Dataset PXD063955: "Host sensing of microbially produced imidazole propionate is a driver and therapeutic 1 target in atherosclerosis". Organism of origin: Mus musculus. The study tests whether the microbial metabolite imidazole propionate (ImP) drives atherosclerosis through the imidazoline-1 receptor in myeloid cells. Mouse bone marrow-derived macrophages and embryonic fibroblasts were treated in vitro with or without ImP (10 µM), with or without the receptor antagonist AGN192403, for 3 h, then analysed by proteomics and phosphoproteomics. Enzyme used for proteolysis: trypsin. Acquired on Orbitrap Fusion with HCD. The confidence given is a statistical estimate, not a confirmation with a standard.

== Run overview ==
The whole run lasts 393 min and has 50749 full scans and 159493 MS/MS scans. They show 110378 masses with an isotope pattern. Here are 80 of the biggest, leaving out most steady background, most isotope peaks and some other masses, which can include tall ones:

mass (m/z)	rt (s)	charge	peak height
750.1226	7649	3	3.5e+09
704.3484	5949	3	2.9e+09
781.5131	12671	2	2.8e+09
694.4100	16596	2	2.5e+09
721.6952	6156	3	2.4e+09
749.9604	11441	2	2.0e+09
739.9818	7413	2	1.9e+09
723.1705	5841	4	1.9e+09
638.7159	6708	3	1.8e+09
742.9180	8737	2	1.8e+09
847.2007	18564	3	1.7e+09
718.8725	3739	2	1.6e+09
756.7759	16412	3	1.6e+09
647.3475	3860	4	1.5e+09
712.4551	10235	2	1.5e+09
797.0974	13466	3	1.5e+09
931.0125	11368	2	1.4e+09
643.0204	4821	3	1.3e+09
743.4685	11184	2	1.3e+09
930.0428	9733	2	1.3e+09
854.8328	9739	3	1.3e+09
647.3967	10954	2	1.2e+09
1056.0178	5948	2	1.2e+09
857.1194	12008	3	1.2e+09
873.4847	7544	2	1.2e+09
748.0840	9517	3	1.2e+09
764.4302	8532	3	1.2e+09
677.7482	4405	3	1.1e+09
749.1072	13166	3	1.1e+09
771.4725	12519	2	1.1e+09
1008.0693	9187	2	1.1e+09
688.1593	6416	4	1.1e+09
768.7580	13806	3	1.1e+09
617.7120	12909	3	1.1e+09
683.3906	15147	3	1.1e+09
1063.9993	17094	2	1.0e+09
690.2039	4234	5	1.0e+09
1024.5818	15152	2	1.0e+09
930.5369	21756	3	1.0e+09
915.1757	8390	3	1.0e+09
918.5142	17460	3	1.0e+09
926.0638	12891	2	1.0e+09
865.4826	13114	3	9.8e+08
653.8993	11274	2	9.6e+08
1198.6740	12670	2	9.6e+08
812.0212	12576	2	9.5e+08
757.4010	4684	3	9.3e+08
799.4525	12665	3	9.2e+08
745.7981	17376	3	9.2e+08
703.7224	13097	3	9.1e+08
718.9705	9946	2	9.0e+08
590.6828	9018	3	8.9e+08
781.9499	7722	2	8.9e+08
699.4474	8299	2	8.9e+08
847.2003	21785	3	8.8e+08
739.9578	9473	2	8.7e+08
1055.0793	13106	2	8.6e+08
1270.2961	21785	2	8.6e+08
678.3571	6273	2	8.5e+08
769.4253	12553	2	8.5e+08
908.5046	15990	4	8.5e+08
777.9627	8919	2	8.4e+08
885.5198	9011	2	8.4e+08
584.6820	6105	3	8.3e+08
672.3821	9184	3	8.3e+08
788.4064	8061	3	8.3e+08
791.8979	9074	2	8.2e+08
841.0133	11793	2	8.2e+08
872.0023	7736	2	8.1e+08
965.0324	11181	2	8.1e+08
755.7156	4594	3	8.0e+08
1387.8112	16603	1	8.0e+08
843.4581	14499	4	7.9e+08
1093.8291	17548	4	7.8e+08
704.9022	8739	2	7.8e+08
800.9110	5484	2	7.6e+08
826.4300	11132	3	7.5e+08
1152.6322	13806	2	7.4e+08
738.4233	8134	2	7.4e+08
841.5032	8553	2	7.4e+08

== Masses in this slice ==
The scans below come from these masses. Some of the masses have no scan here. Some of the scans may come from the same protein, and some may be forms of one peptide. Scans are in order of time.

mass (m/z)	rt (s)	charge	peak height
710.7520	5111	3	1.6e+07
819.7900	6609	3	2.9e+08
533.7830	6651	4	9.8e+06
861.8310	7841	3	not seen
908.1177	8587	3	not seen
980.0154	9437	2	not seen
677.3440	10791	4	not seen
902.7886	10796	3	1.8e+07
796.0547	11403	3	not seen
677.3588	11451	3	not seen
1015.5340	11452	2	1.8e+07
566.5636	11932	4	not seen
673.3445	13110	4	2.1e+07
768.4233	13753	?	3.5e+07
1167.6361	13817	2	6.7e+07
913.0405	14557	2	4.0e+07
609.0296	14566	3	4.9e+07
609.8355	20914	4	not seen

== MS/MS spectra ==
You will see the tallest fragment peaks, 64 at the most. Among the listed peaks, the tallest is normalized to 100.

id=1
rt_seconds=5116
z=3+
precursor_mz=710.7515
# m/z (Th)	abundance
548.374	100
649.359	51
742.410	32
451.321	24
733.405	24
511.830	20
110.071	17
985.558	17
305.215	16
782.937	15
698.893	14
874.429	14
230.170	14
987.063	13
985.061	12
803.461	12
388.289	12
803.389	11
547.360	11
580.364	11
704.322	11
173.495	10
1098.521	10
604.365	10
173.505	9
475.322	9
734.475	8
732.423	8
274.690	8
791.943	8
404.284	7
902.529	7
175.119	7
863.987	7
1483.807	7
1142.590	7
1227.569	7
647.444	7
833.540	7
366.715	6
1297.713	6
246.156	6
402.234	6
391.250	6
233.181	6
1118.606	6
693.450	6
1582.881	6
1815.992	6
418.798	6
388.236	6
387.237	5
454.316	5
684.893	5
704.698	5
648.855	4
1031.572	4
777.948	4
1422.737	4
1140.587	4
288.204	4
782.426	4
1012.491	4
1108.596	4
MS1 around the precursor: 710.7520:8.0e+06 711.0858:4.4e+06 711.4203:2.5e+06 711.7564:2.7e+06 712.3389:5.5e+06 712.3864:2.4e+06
Ion assignments: 451.321 y1, 548.374 y2, 274.690 y2^2+, 647.444 y3, 734.475 y4, 833.540 y5, 1108.596 y7, 863.987 y10^2+, 404.284 b1, 418.798 b2^2+, 454.316 b3^2+, 511.830 b4^2+, 1297.713 b6, 649.359 b6^2+, 698.893 b7^2+, 1483.807 b8, 742.410 b8^2+, 1582.881 b9, 791.943 b9^2+, 733.405 b8-H2O^2+, 782.937 b9-H2O^2+, 305.215 intact tag
Peptide call: [+304.2071]-VK[+304.2071]ADC[+57.0215]DVSVPK[+304.2071]
How sure: 0.99

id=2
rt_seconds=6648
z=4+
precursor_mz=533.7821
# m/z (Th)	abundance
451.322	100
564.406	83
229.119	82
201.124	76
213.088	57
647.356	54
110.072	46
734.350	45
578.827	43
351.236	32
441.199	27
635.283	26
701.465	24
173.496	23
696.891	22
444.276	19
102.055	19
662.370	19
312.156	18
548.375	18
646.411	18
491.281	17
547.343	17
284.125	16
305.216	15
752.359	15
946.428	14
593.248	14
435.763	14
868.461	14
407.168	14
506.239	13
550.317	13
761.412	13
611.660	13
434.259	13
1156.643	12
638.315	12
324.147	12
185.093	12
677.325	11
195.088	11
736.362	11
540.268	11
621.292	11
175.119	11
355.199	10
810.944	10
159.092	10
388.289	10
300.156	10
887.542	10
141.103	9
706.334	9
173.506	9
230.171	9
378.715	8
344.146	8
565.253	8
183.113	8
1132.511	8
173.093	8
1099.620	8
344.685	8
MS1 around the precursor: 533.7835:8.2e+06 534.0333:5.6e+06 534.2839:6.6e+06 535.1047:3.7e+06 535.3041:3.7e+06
Ion assignments: 451.322 y1, 564.406 y2, 701.465 y3, 351.236 y3^2+, 887.542 y4, 444.276 y4^2+, 1099.620 y6, 550.317 y6^2+, 1156.643 y7, 578.827 y7^2+, 647.356 y8^2+, 696.891 y9^2+, 761.412 y10^2+, 810.944 y11^2+, 868.461 y12^2+, 611.660 y13^3+, 229.119 b2, 300.156 b3, 435.763 y4-NH3^2+, 201.124 a2, 185.093 internal PD-CO, 195.088 internal HG, 213.088 internal PD, 284.125 internal APD, 312.156 internal PDV, 324.147 internal WH, 344.146 internal DVE, 407.168 internal HGPD, 441.199 internal PDVE, 540.268 internal PDVEV, 677.325 internal PDVEVH, 102.055 imm(E), 110.072 imm(H), 159.092 imm(W), 305.216 intact tag
Peptide call: VEAPDVEVHGPDWHLK[+304.2071]
How sure: 0.99

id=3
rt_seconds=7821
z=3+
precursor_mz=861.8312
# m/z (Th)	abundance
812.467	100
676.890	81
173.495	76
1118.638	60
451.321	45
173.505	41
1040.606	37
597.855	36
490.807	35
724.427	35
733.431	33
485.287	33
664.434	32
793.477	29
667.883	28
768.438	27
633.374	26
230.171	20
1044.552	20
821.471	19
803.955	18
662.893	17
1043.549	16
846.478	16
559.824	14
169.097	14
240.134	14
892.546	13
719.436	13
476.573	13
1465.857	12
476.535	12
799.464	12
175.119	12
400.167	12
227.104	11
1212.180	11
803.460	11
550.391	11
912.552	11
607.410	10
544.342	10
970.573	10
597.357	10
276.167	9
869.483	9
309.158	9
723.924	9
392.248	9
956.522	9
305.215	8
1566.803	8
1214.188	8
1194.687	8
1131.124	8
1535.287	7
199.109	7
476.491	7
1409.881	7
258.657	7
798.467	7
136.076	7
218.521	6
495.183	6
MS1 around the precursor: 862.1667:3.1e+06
Ion assignments: 451.321 y1, 550.391 y2, 607.410 y3, 664.434 y4, 793.477 y5, 892.546 y6, 1118.638 y8, 559.824 y8^2+, 490.807 b4^2+, 597.855 b6^2+, 633.374 b7^2+, 676.890 b8^2+, 1465.857 b9, 733.431 b9^2+, 846.478 b11^2+, 667.883 b8-H2O^2+, 724.427 b9-H2O^2+, 199.109 internal PE-CO, 227.104 internal PE, 305.215 intact tag
Peptide call: [+304.2071]-GK[+304.2071]ADVDASLPEVEGGVK[+304.2071]
How sure: 0.99

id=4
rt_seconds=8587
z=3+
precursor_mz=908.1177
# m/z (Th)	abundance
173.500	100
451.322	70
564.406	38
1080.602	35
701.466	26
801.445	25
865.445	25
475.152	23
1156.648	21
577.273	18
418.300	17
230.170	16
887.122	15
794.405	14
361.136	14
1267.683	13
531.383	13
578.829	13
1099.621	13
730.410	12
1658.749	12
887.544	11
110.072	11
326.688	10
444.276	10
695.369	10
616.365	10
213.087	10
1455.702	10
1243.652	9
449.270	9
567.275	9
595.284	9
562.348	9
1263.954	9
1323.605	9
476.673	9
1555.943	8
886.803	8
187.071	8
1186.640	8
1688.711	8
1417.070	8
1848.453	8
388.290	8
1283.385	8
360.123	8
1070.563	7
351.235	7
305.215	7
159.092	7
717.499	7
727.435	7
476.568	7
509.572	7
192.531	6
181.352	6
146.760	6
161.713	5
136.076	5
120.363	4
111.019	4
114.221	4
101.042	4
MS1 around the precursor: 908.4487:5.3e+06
Ion assignments: 451.322 y1, 564.406 y2, 701.466 y3, 351.235 y3^2+, 887.544 y4, 444.276 y4^2+, 1099.621 y6, 1156.648 y7, 578.829 y7^2+, 567.275 b2, 794.405 b4, 865.445 b5, 1267.683 y8-NH3, 616.365 b3-CH4SO, 730.410 b4-CH4SO, 801.445 b5-CH4SO, 360.123 internal PDM[+15.9949], 475.152 internal PDM[+15.9949]D, 110.072 imm(H), 159.092 imm(W), 305.215 intact tag
Peptide call: [+304.2071]-M[+15.9949]DINAPDM[+15.9949]DVQGPDWHLK[+304.2071]
How sure: 0.99

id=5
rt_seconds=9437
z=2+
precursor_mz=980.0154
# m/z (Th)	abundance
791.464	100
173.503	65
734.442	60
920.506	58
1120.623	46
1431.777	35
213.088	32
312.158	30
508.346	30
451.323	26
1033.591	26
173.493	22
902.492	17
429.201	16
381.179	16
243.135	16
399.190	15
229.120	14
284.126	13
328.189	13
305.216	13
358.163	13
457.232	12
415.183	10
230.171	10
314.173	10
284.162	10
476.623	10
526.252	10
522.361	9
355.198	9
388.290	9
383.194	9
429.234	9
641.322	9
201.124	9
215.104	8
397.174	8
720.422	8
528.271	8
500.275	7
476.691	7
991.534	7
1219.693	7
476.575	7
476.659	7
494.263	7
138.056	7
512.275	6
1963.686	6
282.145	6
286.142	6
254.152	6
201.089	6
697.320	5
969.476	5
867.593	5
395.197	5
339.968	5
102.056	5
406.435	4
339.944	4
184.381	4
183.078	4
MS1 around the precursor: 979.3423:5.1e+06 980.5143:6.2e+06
Ion assignments: 451.323 y1, 508.346 y2, 734.442 y4, 791.464 y5, 920.506 y6, 1033.591 y7, 1120.623 y8, 1219.693 y9, 1431.777 y11, 215.104 b2, 328.189 b3, 457.232 b4, 528.271 b5, 902.492 y6-H2O, 429.234 a4, 500.275 a5, 183.078 internal EA-H2O, 201.089 internal EA, 201.124 internal SI, 213.088 internal PD, 229.120 internal DI, 243.135 internal IE, 284.126 internal APD, 312.158 internal PDV, 314.173 internal IEA, 358.163 internal DIE, 383.194 internal APDV, 399.190 internal PDVS, 429.201 internal DIEA, 512.275 internal PDVSI, 641.322 internal PDVSIE, 102.056 imm(E), 305.216 intact tag
Peptide call: VDIEAPDVSIEGPEGK[+304.2071]
How sure: 0.99

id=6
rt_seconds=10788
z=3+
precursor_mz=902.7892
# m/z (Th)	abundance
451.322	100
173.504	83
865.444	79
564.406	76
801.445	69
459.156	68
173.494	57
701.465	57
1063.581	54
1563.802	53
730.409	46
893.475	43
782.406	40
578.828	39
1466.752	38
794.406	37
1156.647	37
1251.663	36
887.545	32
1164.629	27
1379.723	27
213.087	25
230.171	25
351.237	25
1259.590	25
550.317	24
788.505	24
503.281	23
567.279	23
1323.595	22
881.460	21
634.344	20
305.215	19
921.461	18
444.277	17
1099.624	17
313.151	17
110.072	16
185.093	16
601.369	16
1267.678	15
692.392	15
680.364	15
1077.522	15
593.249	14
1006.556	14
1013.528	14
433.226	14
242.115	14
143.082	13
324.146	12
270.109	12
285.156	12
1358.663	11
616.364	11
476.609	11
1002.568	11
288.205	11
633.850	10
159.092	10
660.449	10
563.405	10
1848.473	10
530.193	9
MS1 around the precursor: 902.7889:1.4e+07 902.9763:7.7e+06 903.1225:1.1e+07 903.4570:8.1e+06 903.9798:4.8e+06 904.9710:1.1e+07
Against scan 4, this peptide measures about 15.99 Da lighter. Recurring here: scan 4's y2, y3, y3^2+, y4, y4^2+, y6, y7 and y7^2+.
Ion assignments: 451.322 y1, 564.406 y2, 701.465 y3, 351.237 y3^2+, 887.545 y4, 444.277 y4^2+, 1002.568 y5, 1099.624 y6, 550.317 y6^2+, 1156.647 y7, 578.828 y7^2+, 692.392 y9^2+, 921.461 y13^2+, 567.279 b2, 680.364 b3, 794.406 b4, 865.444 b5, 1077.522 b7, 1323.595 b9, 1267.678 y8-NH3, 633.850 y8-H2O^2+, 634.344 y8-NH3^2+, 503.281 b2-CH4SO, 616.364 b3-CH4SO, 730.409 b4-CH4SO, 801.445 b5-CH4SO, 1013.528 b7-CH4SO, 1259.590 b9-CH4SO, 1358.663 b10-CH4SO, 881.460 p-CH4SO^3+, 185.093 internal PD-CO, 213.087 internal PD, 270.109 internal GPD, 285.156 internal VQG, 324.146 internal WH, 459.156 internal PDMD, 110.072 imm(H), 159.092 imm(W), 305.215 intact tag
Peptide call: [+304.2071]-M[+15.9949]DINAPDMDVQGPDWHLK[+304.2071]
How sure: 0.99

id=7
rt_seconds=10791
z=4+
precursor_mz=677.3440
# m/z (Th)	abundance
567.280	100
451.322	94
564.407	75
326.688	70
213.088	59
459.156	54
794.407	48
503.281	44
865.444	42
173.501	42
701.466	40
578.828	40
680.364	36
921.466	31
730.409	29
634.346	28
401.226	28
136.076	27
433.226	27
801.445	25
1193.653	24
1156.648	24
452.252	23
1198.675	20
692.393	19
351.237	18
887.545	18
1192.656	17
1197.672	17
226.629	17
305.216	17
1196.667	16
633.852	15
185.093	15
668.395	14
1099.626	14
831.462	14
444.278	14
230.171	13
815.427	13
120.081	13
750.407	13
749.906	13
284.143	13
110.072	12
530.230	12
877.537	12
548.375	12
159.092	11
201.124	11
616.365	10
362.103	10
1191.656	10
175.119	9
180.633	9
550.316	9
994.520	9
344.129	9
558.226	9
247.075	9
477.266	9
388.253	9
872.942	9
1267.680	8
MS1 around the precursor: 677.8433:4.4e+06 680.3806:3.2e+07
Same neutral mass as scan 6, at another charge and at about the same time. The peaks in common include scan 6's y4, y4^2+, y6, y6^2+, y7, y7^2+, y9^2+ and y13^2+.
Ion assignments: 451.322 y1, 564.407 y2, 701.466 y3, 351.237 y3^2+, 887.545 y4, 444.278 y4^2+, 1099.626 y6, 550.316 y6^2+, 1156.648 y7, 578.828 y7^2+, 692.393 y9^2+, 749.906 y10^2+, 815.427 y11^2+, 872.942 y12^2+, 921.466 y13^2+, 452.252 b1, 567.280 b2, 680.364 b3, 794.407 b4, 865.444 b5, 1267.680 y8-NH3, 633.852 y8-H2O^2+, 634.346 y8-NH3^2+, 503.281 b2-CH4SO, 616.365 b3-CH4SO, 730.409 b4-CH4SO, 801.445 b5-CH4SO, 185.093 internal PD-CO, 213.088 internal PD, 247.075 internal DM, 344.129 internal PDM, 362.103 internal DMD, 459.156 internal PDMD, 558.226 internal PDMDV, 110.072 imm(H), 159.092 imm(W), 305.216 intact tag, 750.407 y10^2+ 13C
Peptide call: [+304.2071]-M[+15.9949]DINAPDMDVQGPDWHLK[+304.2071]
How sure: 0.99

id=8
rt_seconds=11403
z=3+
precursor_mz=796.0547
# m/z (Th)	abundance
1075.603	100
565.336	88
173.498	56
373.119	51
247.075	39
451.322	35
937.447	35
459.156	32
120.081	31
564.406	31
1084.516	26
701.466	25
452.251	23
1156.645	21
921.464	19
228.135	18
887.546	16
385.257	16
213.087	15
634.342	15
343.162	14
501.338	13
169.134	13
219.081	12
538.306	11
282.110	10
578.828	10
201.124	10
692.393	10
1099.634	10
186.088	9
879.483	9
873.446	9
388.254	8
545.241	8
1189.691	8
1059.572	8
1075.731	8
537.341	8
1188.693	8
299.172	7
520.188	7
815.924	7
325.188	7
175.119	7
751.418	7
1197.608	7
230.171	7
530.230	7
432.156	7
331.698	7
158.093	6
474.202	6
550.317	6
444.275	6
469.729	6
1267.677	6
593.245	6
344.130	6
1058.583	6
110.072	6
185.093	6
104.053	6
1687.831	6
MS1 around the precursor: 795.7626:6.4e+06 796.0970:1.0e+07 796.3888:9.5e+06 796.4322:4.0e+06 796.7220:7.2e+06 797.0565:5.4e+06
Relative to scan 6, this peptide measures about 320.20 Da lighter. Shared peaks include that scan's y4, y4^2+, y6, y6^2+, y7, y7^2+, y9^2+ and y13^2+. Shifted by that mass: that scan's b2 to 247.075, b4 to 474.202, b5 to 545.241.
Ion assignments: 451.322 y1, 564.406 y2, 701.466 y3, 887.546 y4, 444.275 y4^2+, 1099.634 y6, 550.317 y6^2+, 1156.645 y7, 578.828 y7^2+, 692.393 y9^2+, 921.464 y13^2+, 247.075 b2, 474.202 b4, 545.241 b5, 1267.677 y8-NH3, 634.342 y8-NH3^2+, 219.081 a2, 299.172 internal INA, 343.162 internal DIN, 344.130 internal PDM, 459.156 internal PDMD, 104.053 imm(M), 110.072 imm(H)
Peptide call: MDINAPDMDVQGPDWHLK[+304.2071]
How sure: 0.99

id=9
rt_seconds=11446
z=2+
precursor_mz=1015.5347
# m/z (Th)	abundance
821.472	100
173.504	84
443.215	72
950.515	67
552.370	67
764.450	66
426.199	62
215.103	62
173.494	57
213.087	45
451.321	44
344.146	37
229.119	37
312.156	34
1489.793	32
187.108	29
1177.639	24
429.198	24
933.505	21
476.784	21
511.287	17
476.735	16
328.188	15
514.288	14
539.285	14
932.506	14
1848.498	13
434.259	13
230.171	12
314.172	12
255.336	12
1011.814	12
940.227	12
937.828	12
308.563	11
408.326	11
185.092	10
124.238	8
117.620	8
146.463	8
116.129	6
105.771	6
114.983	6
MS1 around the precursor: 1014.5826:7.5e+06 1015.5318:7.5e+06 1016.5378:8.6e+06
Ion assignments: 451.321 y1, 552.370 y2, 764.450 y4, 821.472 y5, 950.515 y6, 1177.639 y8, 215.103 b2, 328.188 b3, 443.215 b4, 932.506 y6-H2O, 187.108 a2, 185.092 internal PD-CO, 213.087 internal PD, 229.119 internal DI, 312.156 internal DVP, 344.146 internal DID, 426.199 internal PDVN, 539.285 internal PDVNI
Peptide call: VDIDVPDVNIEGPDTK[+304.2071]
How sure: 0.99

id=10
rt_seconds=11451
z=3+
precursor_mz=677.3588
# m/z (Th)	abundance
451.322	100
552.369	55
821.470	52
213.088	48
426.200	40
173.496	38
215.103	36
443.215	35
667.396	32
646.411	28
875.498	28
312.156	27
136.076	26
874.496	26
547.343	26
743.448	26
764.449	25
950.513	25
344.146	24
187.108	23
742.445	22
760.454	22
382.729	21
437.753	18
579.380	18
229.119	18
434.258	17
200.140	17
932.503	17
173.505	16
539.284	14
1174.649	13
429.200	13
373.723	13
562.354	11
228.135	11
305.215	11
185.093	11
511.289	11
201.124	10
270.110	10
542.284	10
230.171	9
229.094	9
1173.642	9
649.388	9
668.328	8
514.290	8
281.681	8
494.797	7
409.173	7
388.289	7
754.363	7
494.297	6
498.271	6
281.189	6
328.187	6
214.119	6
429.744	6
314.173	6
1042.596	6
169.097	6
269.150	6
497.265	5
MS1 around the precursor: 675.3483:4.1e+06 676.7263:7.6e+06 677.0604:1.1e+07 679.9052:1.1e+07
Same neutral mass as scan 9, at another charge and at about the same time. The peaks in common include that scan's b2, b3, b4, y1, y2, y4, y5 and y6.
Ion assignments: 451.322 y1, 552.369 y2, 667.396 y3, 764.449 y4, 382.729 y4^2+, 821.470 y5, 950.513 y6, 215.103 b2, 328.187 b3, 443.215 b4, 542.284 b5, 754.363 b7, 649.388 y3-H2O, 373.723 y4-H2O^2+, 932.503 y6-H2O, 187.108 a2, 514.290 a5, 270.110 internal GPD, 312.156 internal DVP, 344.146 internal DID, 426.200 internal PDVN, 539.284 internal PDVNI, 668.328 internal PDVNIE, 305.215 intact tag
Peptide call: VDIDVPDVNIEGPDTK[+304.2071]
How sure: 0.99

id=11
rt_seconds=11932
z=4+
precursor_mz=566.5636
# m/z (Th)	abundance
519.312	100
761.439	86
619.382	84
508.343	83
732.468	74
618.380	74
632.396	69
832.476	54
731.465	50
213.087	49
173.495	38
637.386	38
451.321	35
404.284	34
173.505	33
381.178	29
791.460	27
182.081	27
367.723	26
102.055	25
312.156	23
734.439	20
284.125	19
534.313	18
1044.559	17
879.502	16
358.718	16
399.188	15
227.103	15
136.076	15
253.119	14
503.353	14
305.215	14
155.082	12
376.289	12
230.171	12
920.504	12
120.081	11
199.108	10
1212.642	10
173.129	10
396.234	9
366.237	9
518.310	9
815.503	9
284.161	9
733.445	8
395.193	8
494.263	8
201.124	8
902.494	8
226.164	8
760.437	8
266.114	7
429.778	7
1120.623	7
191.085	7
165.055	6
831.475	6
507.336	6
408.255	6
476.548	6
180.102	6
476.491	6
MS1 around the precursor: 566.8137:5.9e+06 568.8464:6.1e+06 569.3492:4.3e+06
Against scan 5, the neutral mass is about 304.21 Da heavier. Recurring here: that scan's y1, y2, y4, y5, y6 and y8. Shifted by that mass: that scan's b2 to 519.312, b3 to 632.396, b4 to 761.439, b5 to 832.476.
Ion assignments: 451.321 y1, 226.164 y1^2+, 508.343 y2, 637.386 y3, 734.439 y4, 367.723 y4^2+, 791.460 y5, 396.234 y5^2+, 920.504 y6, 1120.623 y8, 404.284 b1, 519.312 b2, 632.396 b3, 761.439 b4, 832.476 b5, 1044.559 b7, 619.382 y3-H2O, 358.718 y4-H2O^2+, 902.494 y6-H2O, 1212.642 b9-H2O, 376.289 a1, 733.445 a4, 155.082 internal GP, 173.129 internal SI-CO, 199.108 internal PE-CO, 201.124 internal SI, 213.087 internal PD, 227.103 internal PE, 284.125 internal APD, 312.156 internal PDV, 399.188 internal PDVS, 102.055 imm(E), 305.215 intact tag
Peptide call: [+304.2071]-VDIEAPDVSIEGPEGK[+304.2071]
How sure: 0.99

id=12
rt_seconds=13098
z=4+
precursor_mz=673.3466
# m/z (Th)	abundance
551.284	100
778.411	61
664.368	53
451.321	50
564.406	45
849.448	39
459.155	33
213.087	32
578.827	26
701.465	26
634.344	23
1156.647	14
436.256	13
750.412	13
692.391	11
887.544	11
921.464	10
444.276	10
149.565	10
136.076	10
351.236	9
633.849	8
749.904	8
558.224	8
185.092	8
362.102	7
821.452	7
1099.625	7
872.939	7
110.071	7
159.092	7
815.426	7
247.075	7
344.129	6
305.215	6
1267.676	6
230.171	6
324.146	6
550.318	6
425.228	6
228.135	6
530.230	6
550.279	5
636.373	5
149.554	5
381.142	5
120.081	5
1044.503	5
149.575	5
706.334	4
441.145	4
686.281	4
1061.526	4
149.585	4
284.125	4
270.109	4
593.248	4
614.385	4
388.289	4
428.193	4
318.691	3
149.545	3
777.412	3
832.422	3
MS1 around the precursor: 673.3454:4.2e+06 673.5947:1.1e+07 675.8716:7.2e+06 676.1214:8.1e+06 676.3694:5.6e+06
Compared with scan 8, the neutral mass is about 304.22 Da heavier. Shared peaks include scan 8's y4, y4^2+, y6, y6^2+, y7, y7^2+, y9^2+ and y13^2+. Moved by the same mass: scan 8's b2 to 551.284, b4 to 778.411, b5 to 849.448.
Ion assignments: 451.321 y1, 564.406 y2, 701.465 y3, 351.236 y3^2+, 887.544 y4, 444.276 y4^2+, 1099.625 y6, 550.318 y6^2+, 1156.647 y7, 578.827 y7^2+, 692.391 y9^2+, 749.904 y10^2+, 815.426 y11^2+, 872.939 y12^2+, 921.464 y13^2+, 436.256 b1, 551.284 b2, 664.368 b3, 778.411 b4, 849.448 b5, 1061.526 b7, 1267.676 y8-NH3, 633.849 y8-H2O^2+, 634.344 y8-NH3^2+, 832.422 b5-NH3, 1044.503 b7-NH3, 636.373 a3, 750.412 a4, 821.452 a5, 185.092 internal PD-CO, 213.087 internal PD, 228.135 internal IN, 247.075 internal DM, 270.109 internal GPD, 284.125 internal APD, 324.146 internal WH, 344.129 internal PDM, 362.102 internal DMD, 459.155 internal PDMD, 558.224 internal PDMDV, 686.281 internal PDMDVQ, 110.071 imm(H), 159.092 imm(W), 305.215 intact tag
Peptide call: [+304.2071]-MDINAPDMDVQGPDWHLK[+304.2071]
How sure: 0.99

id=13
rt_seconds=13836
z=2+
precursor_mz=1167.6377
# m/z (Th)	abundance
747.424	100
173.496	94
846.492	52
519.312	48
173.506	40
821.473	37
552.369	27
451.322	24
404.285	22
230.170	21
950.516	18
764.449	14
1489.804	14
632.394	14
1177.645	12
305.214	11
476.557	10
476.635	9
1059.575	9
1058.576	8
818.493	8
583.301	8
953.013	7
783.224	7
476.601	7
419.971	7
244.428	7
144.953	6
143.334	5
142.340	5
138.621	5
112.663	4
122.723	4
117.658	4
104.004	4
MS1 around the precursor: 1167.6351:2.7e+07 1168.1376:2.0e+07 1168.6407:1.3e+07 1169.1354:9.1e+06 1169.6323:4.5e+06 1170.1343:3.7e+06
Relative to scan 9, the neutral mass is about 304.21 Da heavier. The peaks in common include that scan's y1, y2, y4, y5, y6 and y8. Moved by the same mass: that scan's b2 to 519.312, b3 to 632.394, b4 to 747.424.
Ion assignments: 451.322 y1, 552.369 y2, 764.449 y4, 821.473 y5, 950.516 y6, 1177.645 y8, 404.285 b1, 519.312 b2, 632.394 b3, 747.424 b4, 846.492 b5, 1058.576 b7, 818.493 a5, 305.214 intact tag, 1059.575 b7 13C
Peptide call: [+304.2071]-VDIDVPDVNIEGPDTK[+304.2071]
How sure: 0.99

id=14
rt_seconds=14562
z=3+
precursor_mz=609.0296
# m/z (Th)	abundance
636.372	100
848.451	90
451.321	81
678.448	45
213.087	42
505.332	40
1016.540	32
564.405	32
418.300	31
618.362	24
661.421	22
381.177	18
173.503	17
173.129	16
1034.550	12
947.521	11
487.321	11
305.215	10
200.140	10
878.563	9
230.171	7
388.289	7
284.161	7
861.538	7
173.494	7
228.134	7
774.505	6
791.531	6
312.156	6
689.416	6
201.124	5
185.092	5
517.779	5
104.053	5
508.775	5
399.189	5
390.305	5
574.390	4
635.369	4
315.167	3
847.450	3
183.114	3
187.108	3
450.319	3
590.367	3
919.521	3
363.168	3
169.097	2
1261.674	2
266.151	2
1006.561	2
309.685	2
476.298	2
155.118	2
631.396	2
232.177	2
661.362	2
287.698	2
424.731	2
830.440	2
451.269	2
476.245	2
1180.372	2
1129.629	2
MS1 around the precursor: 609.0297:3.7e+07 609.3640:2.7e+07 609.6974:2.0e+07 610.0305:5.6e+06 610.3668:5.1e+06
Ion assignments: 451.321 y1, 564.405 y2, 678.448 y3, 791.531 y4, 878.563 y5, 418.300 b1, 505.332 b2, 636.372 b3, 848.451 b5, 947.521 b6, 1034.550 b7, 1261.674 b9, 661.421 y3-NH3, 774.505 y4-NH3, 861.538 y5-NH3, 487.321 b2-H2O, 618.362 b3-H2O, 830.440 b5-H2O, 1016.540 b7-H2O, 1129.629 b8-H2O, 390.305 a1, 919.521 a6, 1006.561 a7, 169.097 internal VS-H2O, 173.129 internal SL-CO, 183.114 internal SL-H2O, 185.092 internal PD-CO, 187.108 internal VS, 200.140 internal LN-CO, 201.124 internal SL, 213.087 internal PD, 228.134 internal LN, 312.156 internal PDV, 315.167 internal SLN, 399.189 internal PDVS, 104.053 imm(M), 305.215 intact tag
Peptide call: [+304.2071]-ISMPDVSLNLK[+304.2071]
How sure: 0.99

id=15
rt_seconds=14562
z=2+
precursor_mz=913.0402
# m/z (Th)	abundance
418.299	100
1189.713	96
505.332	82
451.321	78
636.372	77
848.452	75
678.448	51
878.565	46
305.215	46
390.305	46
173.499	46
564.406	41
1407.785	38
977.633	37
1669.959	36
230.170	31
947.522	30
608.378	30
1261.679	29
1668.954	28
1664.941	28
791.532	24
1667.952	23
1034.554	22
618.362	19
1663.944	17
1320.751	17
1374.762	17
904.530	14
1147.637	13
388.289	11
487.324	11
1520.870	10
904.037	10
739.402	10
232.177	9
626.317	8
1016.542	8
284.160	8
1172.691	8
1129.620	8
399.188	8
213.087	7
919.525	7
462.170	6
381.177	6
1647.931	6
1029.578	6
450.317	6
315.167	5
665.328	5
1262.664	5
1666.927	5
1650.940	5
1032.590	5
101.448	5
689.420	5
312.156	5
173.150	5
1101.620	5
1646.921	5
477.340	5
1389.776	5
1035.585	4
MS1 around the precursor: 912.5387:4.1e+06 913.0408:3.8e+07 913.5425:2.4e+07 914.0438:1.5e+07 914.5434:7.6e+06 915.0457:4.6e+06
The same neutral mass as scan 14, in a different charge state and at about the same time. Recurring here: that scan's b6, b7, b9, y1, y2, y3, y4 and y5.
Ion assignments: 451.321 y1, 564.406 y2, 678.448 y3, 791.532 y4, 878.565 y5, 977.633 y6, 1189.713 y8, 1320.751 y9, 1407.785 y10, 418.299 b1, 505.332 b2, 636.372 b3, 848.452 b5, 947.522 b6, 1034.554 b7, 1147.637 b8, 1261.679 b9, 1374.762 b10, 1172.691 y8-NH3, 1389.776 y10-H2O, 487.324 b2-H2O, 618.362 b3-H2O, 1016.542 b7-H2O, 1129.620 b8-H2O, 390.305 a1, 477.340 a2, 608.378 a3, 919.525 a6, 904.037 p-H2O^2+, 904.530 p-NH3^2+, 213.087 internal PD, 312.156 internal PDV, 315.167 internal SLN, 399.188 internal PDVS, 626.317 internal PDVSLN, 305.215 intact tag
Peptide call: [+304.2071]-ISMPDVSLNLK[+304.2071]
How sure: 0.99

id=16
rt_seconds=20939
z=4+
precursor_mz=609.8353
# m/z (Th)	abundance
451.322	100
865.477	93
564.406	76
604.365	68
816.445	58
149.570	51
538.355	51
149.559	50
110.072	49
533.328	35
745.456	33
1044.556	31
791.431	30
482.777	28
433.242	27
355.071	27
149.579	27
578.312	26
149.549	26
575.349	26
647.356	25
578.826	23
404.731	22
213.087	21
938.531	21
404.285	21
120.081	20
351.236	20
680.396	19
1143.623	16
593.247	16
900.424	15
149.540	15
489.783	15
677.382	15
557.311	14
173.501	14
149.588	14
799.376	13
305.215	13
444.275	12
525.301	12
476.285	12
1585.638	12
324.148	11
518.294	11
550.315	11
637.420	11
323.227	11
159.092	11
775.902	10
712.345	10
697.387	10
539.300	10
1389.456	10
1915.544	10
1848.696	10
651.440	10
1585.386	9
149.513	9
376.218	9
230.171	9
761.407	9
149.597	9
Compared with scan 2, the neutral mass is about 304.21 Da heavier. Shared peaks include scan 2's y1, y2, y3^2+, y4^2+, y6^2+, y7^2+, y8^2+ and y10^2+. Moved by the same mass: that scan's b2 to 533.328, b3 to 604.365.
Ion assignments: 451.322 y1, 564.406 y2, 351.236 y3^2+, 444.275 y4^2+, 550.315 y6^2+, 578.826 y7^2+, 647.356 y8^2+, 761.407 y10^2+, 404.285 b1, 533.328 b2, 604.365 b3, 816.445 b5, 1044.556 b7, 1143.623 b8, 110.072 imm(H), 159.092 imm(W), 305.215 intact tag
Peptide call: [+304.2071]-VEAPDVEVHGPDWHLK[+304.2071]
How sure: 0.99

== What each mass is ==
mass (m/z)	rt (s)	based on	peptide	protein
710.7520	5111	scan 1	[+304.2071]-VK[+304.2071]ADC[+57.0215]DVSVPK[+304.2071]	Ahnak
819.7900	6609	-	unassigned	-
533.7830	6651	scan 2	VEAPDVEVHGPDWHLK[+304.2071]	Ahnak
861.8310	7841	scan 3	[+304.2071]-GK[+304.2071]ADVDASLPEVEGGVK[+304.2071]	Ahnak
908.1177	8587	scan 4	[+304.2071]-M[+15.9949]DINAPDM[+15.9949]DVQGPDWHLK[+304.2071]	Ahnak
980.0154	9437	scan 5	VDIEAPDVSIEGPEGK[+304.2071]	Ahnak
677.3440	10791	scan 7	[+304.2071]-M[+15.9949]DINAPDMDVQGPDWHLK[+304.2071]	Ahnak
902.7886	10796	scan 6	[+304.2071]-M[+15.9949]DINAPDMDVQGPDWHLK[+304.2071]	Ahnak
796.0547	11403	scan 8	MDINAPDMDVQGPDWHLK[+304.2071]	Ahnak
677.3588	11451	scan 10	VDIDVPDVNIEGPDTK[+304.2071]	Ahnak
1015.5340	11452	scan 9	VDIDVPDVNIEGPDTK[+304.2071]	Ahnak
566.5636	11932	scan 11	[+304.2071]-VDIEAPDVSIEGPEGK[+304.2071]	Ahnak
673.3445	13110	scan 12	[+304.2071]-MDINAPDMDVQGPDWHLK[+304.2071]	Ahnak
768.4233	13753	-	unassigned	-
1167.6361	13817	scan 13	[+304.2071]-VDIDVPDVNIEGPDTK[+304.2071]	Ahnak
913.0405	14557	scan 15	[+304.2071]-ISMPDVSLNLK[+304.2071]	Ahnak
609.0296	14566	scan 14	[+304.2071]-ISMPDVSLNLK[+304.2071]	Ahnak
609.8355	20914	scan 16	[+304.2071]-VEAPDVEVHGPDWHLK[+304.2071]	Ahnak

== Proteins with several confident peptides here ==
- Scans 1, 2, 3, 4, 5, 6, 7, 8, 9, 10, 11, 12, 13, 14, 15 and 16: 7 peptides of AHNAK nucleoprotein (Ahnak, E9Q616). These scans cover residues 1359-1376, 1413-1428, 1460-1476, 1539-1554, 1572-1582, 1586-1596 and 1613-1628 of its 5656 residues.